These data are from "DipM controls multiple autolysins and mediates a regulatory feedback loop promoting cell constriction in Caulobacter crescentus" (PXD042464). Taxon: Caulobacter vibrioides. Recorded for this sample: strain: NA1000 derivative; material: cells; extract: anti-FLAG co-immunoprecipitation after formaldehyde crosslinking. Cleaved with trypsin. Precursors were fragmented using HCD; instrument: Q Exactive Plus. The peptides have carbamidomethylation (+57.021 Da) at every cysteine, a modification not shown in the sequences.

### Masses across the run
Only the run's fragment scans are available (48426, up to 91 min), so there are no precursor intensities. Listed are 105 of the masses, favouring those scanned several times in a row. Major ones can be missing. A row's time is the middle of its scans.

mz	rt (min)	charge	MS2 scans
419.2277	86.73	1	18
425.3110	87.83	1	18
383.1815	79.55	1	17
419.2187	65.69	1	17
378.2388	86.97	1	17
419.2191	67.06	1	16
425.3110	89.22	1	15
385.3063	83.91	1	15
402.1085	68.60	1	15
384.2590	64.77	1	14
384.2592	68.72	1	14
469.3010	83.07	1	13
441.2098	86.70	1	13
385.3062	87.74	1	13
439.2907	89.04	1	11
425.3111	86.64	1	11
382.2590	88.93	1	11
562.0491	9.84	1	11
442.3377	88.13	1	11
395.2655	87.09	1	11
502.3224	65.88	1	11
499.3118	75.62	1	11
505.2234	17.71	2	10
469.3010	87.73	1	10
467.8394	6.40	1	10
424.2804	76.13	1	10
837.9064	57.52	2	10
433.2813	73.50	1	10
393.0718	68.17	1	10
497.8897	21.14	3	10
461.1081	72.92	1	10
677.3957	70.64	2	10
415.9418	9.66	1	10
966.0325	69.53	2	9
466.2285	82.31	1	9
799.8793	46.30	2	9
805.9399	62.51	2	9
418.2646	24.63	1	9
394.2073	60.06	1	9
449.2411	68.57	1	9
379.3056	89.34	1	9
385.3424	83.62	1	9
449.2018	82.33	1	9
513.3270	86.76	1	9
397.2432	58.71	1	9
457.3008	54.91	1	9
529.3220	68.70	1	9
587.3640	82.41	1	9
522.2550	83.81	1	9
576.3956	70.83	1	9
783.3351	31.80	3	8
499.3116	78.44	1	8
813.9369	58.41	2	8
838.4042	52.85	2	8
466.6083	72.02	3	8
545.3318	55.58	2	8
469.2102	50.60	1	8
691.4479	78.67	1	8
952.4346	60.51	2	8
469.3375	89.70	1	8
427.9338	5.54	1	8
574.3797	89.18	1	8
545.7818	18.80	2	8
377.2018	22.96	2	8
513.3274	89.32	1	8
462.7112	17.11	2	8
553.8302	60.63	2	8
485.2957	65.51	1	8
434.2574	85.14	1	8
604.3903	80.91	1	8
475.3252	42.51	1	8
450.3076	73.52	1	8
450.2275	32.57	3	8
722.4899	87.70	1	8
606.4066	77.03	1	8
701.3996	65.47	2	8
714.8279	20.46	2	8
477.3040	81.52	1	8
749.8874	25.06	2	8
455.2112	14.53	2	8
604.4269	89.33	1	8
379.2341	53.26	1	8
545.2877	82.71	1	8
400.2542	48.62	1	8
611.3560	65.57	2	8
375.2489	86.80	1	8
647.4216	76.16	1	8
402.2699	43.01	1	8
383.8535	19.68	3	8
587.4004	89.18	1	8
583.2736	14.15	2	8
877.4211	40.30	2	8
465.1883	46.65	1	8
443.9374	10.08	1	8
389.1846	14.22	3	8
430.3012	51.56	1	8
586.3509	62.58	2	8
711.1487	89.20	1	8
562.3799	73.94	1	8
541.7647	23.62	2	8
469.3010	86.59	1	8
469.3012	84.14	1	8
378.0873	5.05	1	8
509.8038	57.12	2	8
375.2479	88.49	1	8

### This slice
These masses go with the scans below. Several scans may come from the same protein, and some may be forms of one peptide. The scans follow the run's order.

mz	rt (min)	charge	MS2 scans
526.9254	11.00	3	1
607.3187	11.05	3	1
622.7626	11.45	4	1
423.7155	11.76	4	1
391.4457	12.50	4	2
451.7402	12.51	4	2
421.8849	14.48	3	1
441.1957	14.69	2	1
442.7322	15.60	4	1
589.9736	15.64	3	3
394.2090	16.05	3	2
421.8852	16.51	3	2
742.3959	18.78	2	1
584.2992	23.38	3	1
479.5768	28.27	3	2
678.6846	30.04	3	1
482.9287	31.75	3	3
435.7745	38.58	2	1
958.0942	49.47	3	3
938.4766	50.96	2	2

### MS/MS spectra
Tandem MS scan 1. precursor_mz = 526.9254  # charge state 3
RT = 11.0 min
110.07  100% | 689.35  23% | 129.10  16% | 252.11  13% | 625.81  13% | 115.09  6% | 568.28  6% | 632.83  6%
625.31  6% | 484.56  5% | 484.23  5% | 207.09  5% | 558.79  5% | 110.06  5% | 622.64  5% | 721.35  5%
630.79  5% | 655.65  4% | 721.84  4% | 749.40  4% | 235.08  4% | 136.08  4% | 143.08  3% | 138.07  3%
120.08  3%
Interpreted peaks: imm(H) = 110.07, y12-CH4SO++ = 689.35, y1-H2O = 129.10, b2 = 252.11, y12++ = 721.35, y6 = 749.40, b2-NH3 = 235.08, imm(Y) = 136.08, imm(F) = 120.08
Peptide: HNFGM(ox)ARPEGYRK
How sure: strong

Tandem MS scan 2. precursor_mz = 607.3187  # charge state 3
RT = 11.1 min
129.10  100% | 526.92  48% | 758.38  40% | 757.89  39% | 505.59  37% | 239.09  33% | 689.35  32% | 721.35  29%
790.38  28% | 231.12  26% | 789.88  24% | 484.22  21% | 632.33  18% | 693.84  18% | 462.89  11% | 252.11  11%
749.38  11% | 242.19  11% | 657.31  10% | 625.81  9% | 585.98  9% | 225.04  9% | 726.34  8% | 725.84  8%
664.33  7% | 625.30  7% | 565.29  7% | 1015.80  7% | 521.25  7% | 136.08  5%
Interpreted peaks: y1-H2O = 129.10, y13-CH4SO++ = 757.89, y12-CH4SO++ = 689.35, y12++ = 721.35, y13++ 13C = 790.38, y13++ = 789.88, b2 = 242.19, precursor-CH4SO+++ = 585.98, y11++ = 664.33, imm(Y) = 136.08
Peptide: LKHNFGM(ox)ARPEGYRK
How sure: weak

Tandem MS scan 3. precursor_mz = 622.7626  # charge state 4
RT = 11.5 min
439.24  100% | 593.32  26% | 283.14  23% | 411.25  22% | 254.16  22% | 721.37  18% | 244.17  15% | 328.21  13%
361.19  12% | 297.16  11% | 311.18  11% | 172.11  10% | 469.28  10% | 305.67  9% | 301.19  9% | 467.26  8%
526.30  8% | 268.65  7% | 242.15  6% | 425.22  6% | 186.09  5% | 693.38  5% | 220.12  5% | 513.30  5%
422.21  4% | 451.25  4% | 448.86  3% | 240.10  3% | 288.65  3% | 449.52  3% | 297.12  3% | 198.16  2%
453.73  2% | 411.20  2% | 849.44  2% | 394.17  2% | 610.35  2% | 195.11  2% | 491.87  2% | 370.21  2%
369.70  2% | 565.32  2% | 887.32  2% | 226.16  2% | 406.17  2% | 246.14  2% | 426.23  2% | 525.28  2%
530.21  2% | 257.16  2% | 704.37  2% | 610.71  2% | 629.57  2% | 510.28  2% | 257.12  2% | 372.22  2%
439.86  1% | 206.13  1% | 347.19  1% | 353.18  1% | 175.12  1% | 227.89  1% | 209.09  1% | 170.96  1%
Interpreted peaks: none made
Peptide: unassigned

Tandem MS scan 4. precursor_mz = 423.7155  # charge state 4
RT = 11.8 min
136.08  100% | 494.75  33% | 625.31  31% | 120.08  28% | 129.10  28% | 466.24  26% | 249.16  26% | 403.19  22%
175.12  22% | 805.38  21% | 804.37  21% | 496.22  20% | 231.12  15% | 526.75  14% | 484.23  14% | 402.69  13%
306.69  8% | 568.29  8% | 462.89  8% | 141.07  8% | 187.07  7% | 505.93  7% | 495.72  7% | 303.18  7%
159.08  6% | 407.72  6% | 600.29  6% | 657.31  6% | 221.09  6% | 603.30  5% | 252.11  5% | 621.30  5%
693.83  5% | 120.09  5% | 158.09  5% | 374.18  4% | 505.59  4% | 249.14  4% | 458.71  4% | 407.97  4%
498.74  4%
Interpreted peaks: imm(Y) = 136.08, y9-CH4SO++ = 494.75, y11-CH4SO++ = 625.31, imm(F) = 120.08, y1 = 175.12, y9++ = 526.75, y12+++ = 484.23, y10-CH4SO++ = 568.29, precursor-CH4SO++++ = 407.72, y10++ = 600.29, y11++ = 657.31, y5 = 621.30, y1-NH3 = 158.09, precursor-CH4SO++++ 13C = 407.97
Peptide: LKHNFGM(ox)ARPEGYR
How sure: strong

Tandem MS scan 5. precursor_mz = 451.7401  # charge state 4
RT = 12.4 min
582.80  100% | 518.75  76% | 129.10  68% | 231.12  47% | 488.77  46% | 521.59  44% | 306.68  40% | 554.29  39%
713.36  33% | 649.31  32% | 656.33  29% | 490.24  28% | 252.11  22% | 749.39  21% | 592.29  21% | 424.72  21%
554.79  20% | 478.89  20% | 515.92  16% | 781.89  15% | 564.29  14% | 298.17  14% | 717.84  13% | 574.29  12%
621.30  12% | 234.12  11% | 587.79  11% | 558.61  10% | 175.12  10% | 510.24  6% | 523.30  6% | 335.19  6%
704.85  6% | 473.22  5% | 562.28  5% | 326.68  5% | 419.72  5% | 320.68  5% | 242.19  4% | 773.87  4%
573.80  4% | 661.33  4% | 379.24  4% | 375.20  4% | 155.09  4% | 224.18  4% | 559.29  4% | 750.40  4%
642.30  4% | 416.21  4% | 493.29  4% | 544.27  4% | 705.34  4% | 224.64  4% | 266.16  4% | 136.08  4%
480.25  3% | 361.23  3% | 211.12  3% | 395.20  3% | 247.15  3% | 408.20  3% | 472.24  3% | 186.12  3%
Relative to scan 4, this peptide measures about 112.10 Da heavier. Moved by the same mass, divided by the ion's charge: scan 4's y9++ to 582.80 (y10++ here), y10++ to 656.33 (y11++ here), y11++ to 713.36 (y12++ here), y12+++ to 521.59 (y13+++ here).
Interpreted peaks: y10++ = 582.80, y1-H2O = 129.10, y8++ = 488.77, y13+++ = 521.59, y9++ = 554.29, y12++ = 713.36, y11++ = 656.33, int. HN = 252.11, y6 = 749.39, y13++ = 781.89, y14+++ = 564.29, y10-NH3++ = 574.29, y4 = 523.30, y12-NH3++ = 704.85, b5++ = 320.68, b2 = 242.19, y10-H2O++ = 573.80, b12-NH3++ = 661.33, b3 = 379.24, y6++ = 375.20, b2-H2O = 224.18, int. GMAR = 416.21, b4 = 493.29, int. KH = 266.16, imm(Y) = 136.08, y8-NH3++ = 480.25, b3-H2O = 361.23, b4++ = 247.15
Peptide: LKHNFGMARPEGYRK
How sure: very strong

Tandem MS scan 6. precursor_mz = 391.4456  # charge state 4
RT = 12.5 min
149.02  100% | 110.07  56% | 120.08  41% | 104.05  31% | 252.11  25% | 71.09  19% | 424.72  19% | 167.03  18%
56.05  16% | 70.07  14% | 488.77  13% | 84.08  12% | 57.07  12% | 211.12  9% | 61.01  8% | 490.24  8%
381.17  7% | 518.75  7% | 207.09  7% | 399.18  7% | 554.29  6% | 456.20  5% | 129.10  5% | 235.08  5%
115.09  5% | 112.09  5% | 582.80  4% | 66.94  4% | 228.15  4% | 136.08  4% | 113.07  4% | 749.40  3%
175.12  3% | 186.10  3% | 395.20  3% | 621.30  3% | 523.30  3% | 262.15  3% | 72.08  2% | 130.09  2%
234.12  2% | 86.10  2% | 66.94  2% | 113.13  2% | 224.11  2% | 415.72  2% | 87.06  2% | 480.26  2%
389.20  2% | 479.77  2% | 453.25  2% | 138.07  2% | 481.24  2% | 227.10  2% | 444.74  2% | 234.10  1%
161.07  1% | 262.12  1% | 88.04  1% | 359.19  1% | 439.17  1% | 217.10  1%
Compared with scan 5, the neutral mass is about 241.18 Da lighter. Shared peaks include scan 5's y4, y6, y8++, y9++ and y10++. Moved by the same mass: scan 5's b4 to 252.11 (b2 here).
Interpreted peaks: imm(H) = 110.07, imm(F) = 120.08, imm(M) = 104.05, b2 = 252.11, imm(P) = 70.07, y8++ = 488.77, imm(K-NH3) = 84.08, b3-H2O = 381.17, b3 = 399.18, y9++ = 554.29, b4 = 456.20, y1-H2O = 129.10, b2-NH3 = 235.08, imm(R-NH3) = 112.09, y10++ = 582.80, int. AR = 228.15, imm(Y) = 136.08, y6 = 749.40, y4 = 523.30, y4++ = 262.15, y1-NH3 = 130.09, int. NF-CO = 234.12, a2 = 224.11, imm(N) = 87.06, y8-NH3++ = 480.26, y8-H2O++ = 479.77, y7++ = 453.25, int. PE = 227.10, y7-NH3++ = 444.74, b2-H2O = 234.10, int. NF = 262.12, int. MAR = 359.19, b4-NH3 = 439.17
Peptide: HNFGMARPEGYRK
How sure: very strong

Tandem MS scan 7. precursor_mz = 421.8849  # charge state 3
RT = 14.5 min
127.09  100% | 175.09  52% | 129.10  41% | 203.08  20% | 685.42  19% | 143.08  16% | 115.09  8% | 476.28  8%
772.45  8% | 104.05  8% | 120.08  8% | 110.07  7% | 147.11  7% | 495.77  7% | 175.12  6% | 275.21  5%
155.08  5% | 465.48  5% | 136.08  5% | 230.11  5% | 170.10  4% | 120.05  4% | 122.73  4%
Interpreted peaks: a2 = 175.09, y1-H2O = 129.10, b2 = 203.08, y6 = 685.42, y7 = 772.45, imm(M) = 104.05, y1 = 147.11, y9++ = 495.77, y2 = 275.21
Peptide: AMAAM(ox)SPAELKK
How sure: very strong

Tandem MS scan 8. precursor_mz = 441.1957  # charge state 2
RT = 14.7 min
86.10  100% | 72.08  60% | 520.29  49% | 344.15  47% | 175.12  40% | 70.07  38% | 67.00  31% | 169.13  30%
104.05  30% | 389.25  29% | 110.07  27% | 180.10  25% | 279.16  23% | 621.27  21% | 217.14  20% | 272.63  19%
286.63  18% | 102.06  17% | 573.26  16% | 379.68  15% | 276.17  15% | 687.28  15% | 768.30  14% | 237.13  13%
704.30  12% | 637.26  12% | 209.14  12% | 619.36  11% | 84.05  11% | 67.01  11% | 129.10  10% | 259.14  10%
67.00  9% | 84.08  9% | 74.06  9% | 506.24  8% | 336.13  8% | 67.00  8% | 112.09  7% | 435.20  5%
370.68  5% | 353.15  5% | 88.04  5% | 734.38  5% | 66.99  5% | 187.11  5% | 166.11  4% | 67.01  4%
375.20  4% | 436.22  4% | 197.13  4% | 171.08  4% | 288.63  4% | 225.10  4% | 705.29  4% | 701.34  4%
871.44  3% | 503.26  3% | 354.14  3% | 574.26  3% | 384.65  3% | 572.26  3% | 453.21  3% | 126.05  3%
Interpreted peaks: imm(L/I) = 86.10, y1 = 175.12, imm(M) = 104.05, y5 = 621.27, imm(E) = 102.06, y6 = 768.30, y6-CH4SO = 704.30, imm(E-H2O) = 84.05, y4 = 506.24, imm(R-NH3) = 112.09, imm(D) = 88.04, y3 = 375.20, b2-CH4SO = 197.13, y6++ = 384.65
Peptide: LM(ox)DMAER
How sure: strong

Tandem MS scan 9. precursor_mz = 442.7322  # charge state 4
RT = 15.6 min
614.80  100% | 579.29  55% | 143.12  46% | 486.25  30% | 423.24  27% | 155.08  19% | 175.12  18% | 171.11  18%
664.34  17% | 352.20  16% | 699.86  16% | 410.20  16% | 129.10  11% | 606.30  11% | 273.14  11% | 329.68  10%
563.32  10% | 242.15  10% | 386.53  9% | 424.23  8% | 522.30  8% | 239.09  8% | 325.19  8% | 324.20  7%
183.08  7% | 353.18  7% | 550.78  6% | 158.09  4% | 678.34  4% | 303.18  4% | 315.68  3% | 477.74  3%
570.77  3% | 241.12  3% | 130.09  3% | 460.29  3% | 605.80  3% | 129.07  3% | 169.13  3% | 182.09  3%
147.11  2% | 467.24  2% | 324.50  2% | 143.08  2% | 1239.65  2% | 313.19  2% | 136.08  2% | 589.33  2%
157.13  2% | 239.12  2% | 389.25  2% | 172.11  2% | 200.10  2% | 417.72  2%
Interpreted peaks: y11++ = 614.80, y10++ = 579.29, int. GL-CO = 143.12, y8++ = 486.25, b5-H2O = 423.24, y1 = 175.12, int. GL = 171.11, y12++ = 664.34, b4-H2O = 352.20, y13++ = 699.86, y11+++ = 410.20, y11-NH3++ = 606.30, y5 = 563.32, int. AGL = 242.15, y10+++ = 386.53, b6-H2O = 522.30, b2-NH3 = 183.08, b4-NH3 = 353.18, y9++ = 550.78, y1-NH3 = 158.09, y6 = 678.34, y8-NH3++ = 477.74, y10-NH3++ = 570.77, y11-H2O++ = 605.80, int. AG = 129.07, b2-H2O = 182.09, y8+++ = 324.50, int. AGLA = 313.19, b3-H2O = 239.12, a2 = 172.11, b2 = 200.10, y7++ = 417.72
Peptide: QAGLAVAGEHRDSTLSR
How sure: very strong

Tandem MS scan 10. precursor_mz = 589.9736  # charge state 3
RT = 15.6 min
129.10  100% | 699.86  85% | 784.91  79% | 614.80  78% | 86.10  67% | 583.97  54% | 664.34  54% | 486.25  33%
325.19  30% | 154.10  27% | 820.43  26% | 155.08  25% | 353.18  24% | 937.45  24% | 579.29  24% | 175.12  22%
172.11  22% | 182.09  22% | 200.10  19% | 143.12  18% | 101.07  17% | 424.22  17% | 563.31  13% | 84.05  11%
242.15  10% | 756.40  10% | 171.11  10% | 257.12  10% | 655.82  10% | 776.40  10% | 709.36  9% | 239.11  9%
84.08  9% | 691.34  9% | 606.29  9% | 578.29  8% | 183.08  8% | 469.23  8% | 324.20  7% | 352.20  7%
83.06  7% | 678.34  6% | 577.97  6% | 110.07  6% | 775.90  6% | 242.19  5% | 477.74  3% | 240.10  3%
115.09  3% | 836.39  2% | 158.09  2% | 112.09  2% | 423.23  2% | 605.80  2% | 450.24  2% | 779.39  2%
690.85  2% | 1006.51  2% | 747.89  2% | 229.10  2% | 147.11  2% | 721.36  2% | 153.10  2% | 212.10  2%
The same neutral mass as scan 9, at another charge and at about the same time. Shared peaks include that scan's y1, y5, y6, y8++, y10++, y11++, y12++ and y13++.
Interpreted peaks: y13++ = 699.86, y15++ = 784.91, y11++ = 614.80, imm(L/I) = 86.10, precursor-H2O+++ = 583.97, y12++ = 664.34, y8++ = 486.25, y16++ = 820.43, b4-NH3 = 353.18, y10++ = 579.29, y1 = 175.12, a2 = 172.11, b2-H2O = 182.09, b2 = 200.10, int. GL-CO = 143.12, a1 = 101.07, b5-NH3 = 424.22, y5 = 563.31, imm(E-H2O) = 84.05, int. AGL = 242.15, y14++ = 756.40, int. GL = 171.11, b3 = 257.12, y12-NH3++ = 655.82, y15-NH3++ = 776.40, b3-H2O = 239.11, y13-NH3++ = 691.34, y11-NH3++ = 606.29, b2-NH3 = 183.08, b4-H2O = 352.20, y6 = 678.34, imm(H) = 110.07, y15-H2O++ = 775.90, y8-NH3++ = 477.74, b3-NH3 = 240.10, y1-NH3 = 158.09, imm(R-NH3) = 112.09, b5-H2O = 423.23, y11-H2O++ = 605.80, y13-H2O++ = 690.85, y14-NH3++ = 747.89
Peptide: QAGLAVAGEHRDSTLSR
How sure: very strong

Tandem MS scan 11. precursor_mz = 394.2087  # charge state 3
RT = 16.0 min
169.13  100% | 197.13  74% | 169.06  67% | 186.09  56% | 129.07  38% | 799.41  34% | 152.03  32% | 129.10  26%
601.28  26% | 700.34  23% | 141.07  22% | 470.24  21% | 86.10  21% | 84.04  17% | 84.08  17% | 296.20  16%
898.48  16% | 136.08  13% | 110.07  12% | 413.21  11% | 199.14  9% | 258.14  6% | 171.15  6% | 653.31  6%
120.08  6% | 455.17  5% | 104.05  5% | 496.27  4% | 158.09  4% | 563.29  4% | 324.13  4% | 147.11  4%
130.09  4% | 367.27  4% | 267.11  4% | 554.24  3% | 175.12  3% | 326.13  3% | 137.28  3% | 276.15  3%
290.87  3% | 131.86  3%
Interpreted peaks: b2-NH3 = 169.06, b2 = 186.09, y7 = 799.41, y1-H2O = 129.10, y5 = 601.28, y6 = 700.34, y4 = 470.24, imm(E-H2O) = 84.04, imm(K-NH3) = 84.08, int. PVV = 296.20, y8 = 898.48, imm(H) = 110.07, y3 = 413.21, y2-H2O = 258.14, int. MGHE = 455.17, imm(M) = 104.05, a2 = 158.09, int. GHE = 324.13, y1 = 147.11, y1-NH3 = 130.09, int. MGH = 326.13, y2 = 276.15
Peptide: GQPVVVMGHEK
How sure: very strong

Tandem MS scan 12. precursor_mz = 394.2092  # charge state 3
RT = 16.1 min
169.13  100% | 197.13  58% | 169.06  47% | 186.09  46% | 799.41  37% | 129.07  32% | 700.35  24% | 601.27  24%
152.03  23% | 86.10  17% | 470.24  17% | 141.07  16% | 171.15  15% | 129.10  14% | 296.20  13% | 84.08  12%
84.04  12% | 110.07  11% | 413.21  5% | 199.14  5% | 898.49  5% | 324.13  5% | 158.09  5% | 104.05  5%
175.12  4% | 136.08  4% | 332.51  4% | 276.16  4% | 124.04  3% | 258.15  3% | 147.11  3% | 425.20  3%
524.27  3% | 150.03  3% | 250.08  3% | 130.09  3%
Same precursor as scan 11 and at about the same time. Shared peaks include that scan's y1, y2, y3, y4, y5, y6, y7 and y8.
Interpreted peaks: int. PV-CO = 169.13, int. PV = 197.13, b2-NH3 = 169.06, b2 = 186.09, y7 = 799.41, y6 = 700.35, y5 = 601.27, y4 = 470.24, int. VV-CO = 171.15, y1-H2O = 129.10, int. PVV = 296.20, imm(K-NH3) = 84.08, imm(E-H2O) = 84.04, imm(H) = 110.07, y3 = 413.21, int. VV = 199.14, y8 = 898.49, int. GHE = 324.13, a2 = 158.09, imm(M) = 104.05, y9+++ = 332.51, y2 = 276.16, y2-H2O = 258.15, y1 = 147.11, int. VMGH = 425.20, y1-NH3 = 130.09
Peptide: GQPVVVMGHEK
How sure: very strong

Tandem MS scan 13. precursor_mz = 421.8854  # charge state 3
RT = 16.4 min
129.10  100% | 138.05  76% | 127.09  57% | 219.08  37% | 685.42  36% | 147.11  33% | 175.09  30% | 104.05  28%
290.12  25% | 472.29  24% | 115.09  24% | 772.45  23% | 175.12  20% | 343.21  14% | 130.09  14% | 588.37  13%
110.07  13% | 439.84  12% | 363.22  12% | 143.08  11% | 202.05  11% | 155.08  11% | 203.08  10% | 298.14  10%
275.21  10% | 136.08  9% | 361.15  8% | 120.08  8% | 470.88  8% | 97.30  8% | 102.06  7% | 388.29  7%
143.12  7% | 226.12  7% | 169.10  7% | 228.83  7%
Same precursor as scan 7, but 2 min later. A modification may sit on another residue here, which would move the fragments between the two sites. Recurring here: scan 7's y1, y2, y6 and y7.
Interpreted peaks: y1-H2O = 129.10, b2 = 219.08, y6 = 685.42, y1 = 147.11, imm(M) = 104.05, b3 = 290.12, y7 = 772.45, y6++ = 343.21, y1-NH3 = 130.09, y5 = 588.37, b2-CH4SO = 155.08, int. PAE = 298.14, y2 = 275.21, b4 = 361.15, imm(E) = 102.06, y3 = 388.29, b3-CH4SO = 226.12
Peptide: AM(ox)AAMSPAELKK
How sure: very strong

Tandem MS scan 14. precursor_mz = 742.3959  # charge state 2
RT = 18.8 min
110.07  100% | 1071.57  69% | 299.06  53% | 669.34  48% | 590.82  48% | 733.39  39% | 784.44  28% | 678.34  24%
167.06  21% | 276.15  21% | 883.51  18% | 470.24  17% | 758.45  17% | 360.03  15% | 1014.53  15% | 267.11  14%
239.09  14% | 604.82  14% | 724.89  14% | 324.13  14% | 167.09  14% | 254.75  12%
Interpreted peaks: imm(H) = 110.07, b10 = 1071.57, b12++ = 669.34, precursor-H2O++ = 733.39, b7 = 784.44, y2 = 276.15, b8 = 883.51, y4 = 470.24, int. HE = 267.11, b11++ = 604.82, int. GHE = 324.13
Peptide: FRGQPVVVMGHEK
How sure: very strong

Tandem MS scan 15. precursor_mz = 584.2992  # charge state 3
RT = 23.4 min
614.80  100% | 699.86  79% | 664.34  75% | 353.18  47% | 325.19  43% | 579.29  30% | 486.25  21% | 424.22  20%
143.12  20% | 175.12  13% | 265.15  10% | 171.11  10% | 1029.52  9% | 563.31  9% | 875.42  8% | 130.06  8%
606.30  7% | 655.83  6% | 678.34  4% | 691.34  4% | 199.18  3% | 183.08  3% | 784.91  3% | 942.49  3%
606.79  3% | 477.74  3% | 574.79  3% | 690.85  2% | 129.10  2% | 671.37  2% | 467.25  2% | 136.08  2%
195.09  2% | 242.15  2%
Relative to scan 10, this peptide measures about 17.02 Da lighter. Shared peaks include scan 10's y5, y6, y8++, y10++, y11++, y12++, y13++ and y15++. Moved by the same mass: scan 10's b2 to 183.08.
Interpreted peaks: y11++ = 614.80, y13++ = 699.86, y12++ = 664.34, b4 = 353.18, a4 = 325.19, y10++ = 579.29, y8++ = 486.25, b5 = 424.22, int. GL-CO = 143.12, y1 = 175.12, int. GL = 171.11, y5 = 563.31, y11-NH3++ = 606.30, y6 = 678.34, y13-NH3++ = 691.34, b2 = 183.08, y15++ = 784.91, y8-NH3++ = 477.74, y13-H2O++ = 690.85, int. AGL = 242.15
Peptide: (pyro)-QAGLAVAGEHRDSTLSR
How sure: very strong

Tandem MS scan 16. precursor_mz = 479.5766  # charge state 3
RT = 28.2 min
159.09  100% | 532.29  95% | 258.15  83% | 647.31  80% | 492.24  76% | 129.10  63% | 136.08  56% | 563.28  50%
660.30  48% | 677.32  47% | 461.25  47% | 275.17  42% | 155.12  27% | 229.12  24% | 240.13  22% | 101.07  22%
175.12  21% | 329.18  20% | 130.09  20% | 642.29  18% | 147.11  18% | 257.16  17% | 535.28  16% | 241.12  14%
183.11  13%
Interpreted peaks: imm(W) = 159.09, y4 = 532.29, b2 = 258.15, y5 = 647.31, b4 = 492.24, y1-H2O = 129.10, imm(Y) = 136.08, b5 = 563.28, b6-NH3 = 660.30, b6 = 677.32, y3 = 461.25, y2 = 275.17, int. LD = 229.12, b2-H2O = 240.13, imm(Q) = 101.07, b3 = 329.18, y1-NH3 = 130.09, y1 = 147.11, y2-H2O = 257.16, a5 = 535.28, b2-NH3 = 241.12
Peptide: KEAYANLDAWQK
How sure: very strong

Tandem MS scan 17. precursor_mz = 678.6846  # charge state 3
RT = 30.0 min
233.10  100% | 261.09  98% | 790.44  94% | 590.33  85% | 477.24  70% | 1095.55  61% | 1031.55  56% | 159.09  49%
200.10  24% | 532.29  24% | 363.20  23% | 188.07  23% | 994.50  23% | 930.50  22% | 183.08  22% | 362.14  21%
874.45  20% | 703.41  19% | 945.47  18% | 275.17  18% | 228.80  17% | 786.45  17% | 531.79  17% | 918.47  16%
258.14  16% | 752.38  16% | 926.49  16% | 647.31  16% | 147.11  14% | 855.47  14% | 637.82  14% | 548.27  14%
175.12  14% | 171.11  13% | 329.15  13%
Compared with scan 16, this peptide measures about 597.32 Da heavier. Shared peaks include that scan's y1, y2, y4 and y5. Shifted by that mass: that scan's b2 to 855.47 (b7 here), b3 to 926.49 (b8 here).
Interpreted peaks: imm(W) = 159.09, b2 = 200.10, y4 = 532.29, b2-NH3 = 183.08, y7 = 874.45, y8 = 945.47, y2 = 275.17, y2-NH3 = 258.14, b8 = 926.49, y5 = 647.31, y1 = 147.11, b7 = 855.47, b11++ = 637.82, b3 = 329.15
Peptide: AQELRKEAYANLDAWQK
How sure: very strong
Apparently also in the isolation window: METGM(ox)SLLNSTR [z=2] - y1 = 175.12, b2 = 261.09, b3 = 362.14, y3 = 363.20, y4 = 477.24, y5 = 590.33, y6 = 703.41, y7 = 790.44, y9 = 994.50, y10 = 1095.55

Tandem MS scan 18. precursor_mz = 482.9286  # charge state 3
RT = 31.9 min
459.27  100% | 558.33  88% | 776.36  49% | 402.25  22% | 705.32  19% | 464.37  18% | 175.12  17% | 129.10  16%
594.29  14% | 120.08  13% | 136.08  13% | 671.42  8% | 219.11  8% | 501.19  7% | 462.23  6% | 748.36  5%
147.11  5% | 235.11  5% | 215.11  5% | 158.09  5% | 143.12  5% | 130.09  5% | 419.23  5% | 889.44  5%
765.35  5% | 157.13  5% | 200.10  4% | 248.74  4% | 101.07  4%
Interpreted peaks: y5 = 459.27, y6 = 558.33, b7 = 776.36, y4 = 402.25, b6 = 705.32, y1 = 175.12, imm(F) = 120.08, y7 = 671.42, int. FA = 219.11, b4 = 462.23, y2-NH3 = 215.11, y1-NH3 = 158.09, b8 = 889.44, int. QA = 200.10, imm(Q) = 101.07
Peptide: KFADDQAIVGGLGR
How sure: very strong

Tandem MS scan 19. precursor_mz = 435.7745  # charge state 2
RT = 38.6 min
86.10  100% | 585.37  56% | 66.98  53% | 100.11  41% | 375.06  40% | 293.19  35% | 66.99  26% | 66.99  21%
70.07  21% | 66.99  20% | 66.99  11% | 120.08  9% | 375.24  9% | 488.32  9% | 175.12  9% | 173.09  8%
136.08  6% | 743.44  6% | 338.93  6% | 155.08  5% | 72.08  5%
Interpreted peaks: imm(L/I) = 86.10, y5 = 585.37, y5++ = 293.19, imm(P) = 70.07, y3 = 375.24, y4 = 488.32, y1 = 175.12, b2 = 173.09, b2-H2O = 155.08
Peptide: ATLPLSIR
How sure: very strong

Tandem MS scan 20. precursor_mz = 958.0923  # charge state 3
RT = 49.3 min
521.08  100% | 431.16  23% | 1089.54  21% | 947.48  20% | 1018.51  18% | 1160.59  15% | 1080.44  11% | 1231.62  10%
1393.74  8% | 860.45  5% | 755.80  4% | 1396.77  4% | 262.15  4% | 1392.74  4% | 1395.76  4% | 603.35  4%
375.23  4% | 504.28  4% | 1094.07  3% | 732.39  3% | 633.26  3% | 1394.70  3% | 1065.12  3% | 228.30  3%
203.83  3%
Interpreted peaks: int. PM(ox)AD = 431.16, y10 = 1089.54, y8 = 947.48, y9 = 1018.51, y11 = 1160.59, b10 = 1080.44, y12 = 1231.62, y7 = 860.45, y2 = 262.15, y5 = 603.35, y3 = 375.23, y4 = 504.28, y6 = 732.39
Peptide: ISSSEEFEGNPM(ox)ADMAAAASQEVELSR
How sure: moderate
Not ruled out: ISSSEEFEGNPMADM(ox)AAAASQEVELSR (very weak)
The site of the modification is ambiguous.

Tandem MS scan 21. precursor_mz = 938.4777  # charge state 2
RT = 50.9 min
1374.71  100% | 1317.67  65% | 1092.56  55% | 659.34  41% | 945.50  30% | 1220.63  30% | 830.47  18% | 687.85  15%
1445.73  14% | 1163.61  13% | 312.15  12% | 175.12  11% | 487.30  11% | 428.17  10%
Interpreted peaks: y13 = 1374.71, y12 = 1317.67, y9 = 1092.56, y12++ = 659.34, y8 = 945.50, y11 = 1220.63, y7 = 830.47, y13++ = 687.85, y14 = 1445.73, y10 = 1163.61, b3-H2O = 312.15, y1 = 175.12, y4 = 487.30
Peptide: LSETAGPGAFDTEIQALR
How sure: very strong

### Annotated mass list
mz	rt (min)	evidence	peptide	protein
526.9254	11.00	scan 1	HNFGM(ox)ARPEGYRK	accA
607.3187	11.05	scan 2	LKHNFGM(ox)ARPEGYRK (uncertain)	accA, if the peptide is right
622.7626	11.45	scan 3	not assigned	-
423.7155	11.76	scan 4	LKHNFGM(ox)ARPEGYR	accA
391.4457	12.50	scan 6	HNFGMARPEGYRK	accA
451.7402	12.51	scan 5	LKHNFGMARPEGYRK	accA
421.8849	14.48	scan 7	AMAAM(ox)SPAELKK	accA
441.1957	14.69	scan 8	LM(ox)DMAER	accA
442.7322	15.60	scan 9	QAGLAVAGEHRDSTLSR	exbB
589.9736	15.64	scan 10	QAGLAVAGEHRDSTLSR	exbB
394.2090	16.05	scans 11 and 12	GQPVVVMGHEK	accA
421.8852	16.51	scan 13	AM(ox)AAMSPAELKK	accA
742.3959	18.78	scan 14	FRGQPVVVMGHEK	accA
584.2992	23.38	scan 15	(pyro)-QAGLAVAGEHRDSTLSR	exbB
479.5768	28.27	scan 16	KEAYANLDAWQK	accA
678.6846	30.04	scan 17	AQELRKEAYANLDAWQK	accA
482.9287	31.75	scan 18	KFADDQAIVGGLGR	accA
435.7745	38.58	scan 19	ATLPLSIR	Nucleoside-diphosphate-sugar epimerase (A0A0H3CAD1)
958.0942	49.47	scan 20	ISSSEEFEGNPM(ox)ADMAAAASQEVELSR (site uncertain)	exbB
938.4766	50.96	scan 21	LSETAGPGAFDTEIQALR	accA

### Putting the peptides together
- Scans 1, 4, 5, 6, 7, 8, 11, 12, 13, 14, 16, 17, 18 and 21: 11 peptides of Acetyl-coenzyme A carboxylase carboxyl transferase subunit alpha (accA, B8H2N7). These scans cover residues 25-42, 45-61, 92-118, 126-140, 144-150 and 294-305 of its 320 residues. Scan 2 may belong here too.
- Scans 9, 10, 15 and 20: 2 peptides of TonB accessory protein exbB (exbB, A0A0H3CAE9). These scans cover residues 141-184 of its 302 residues.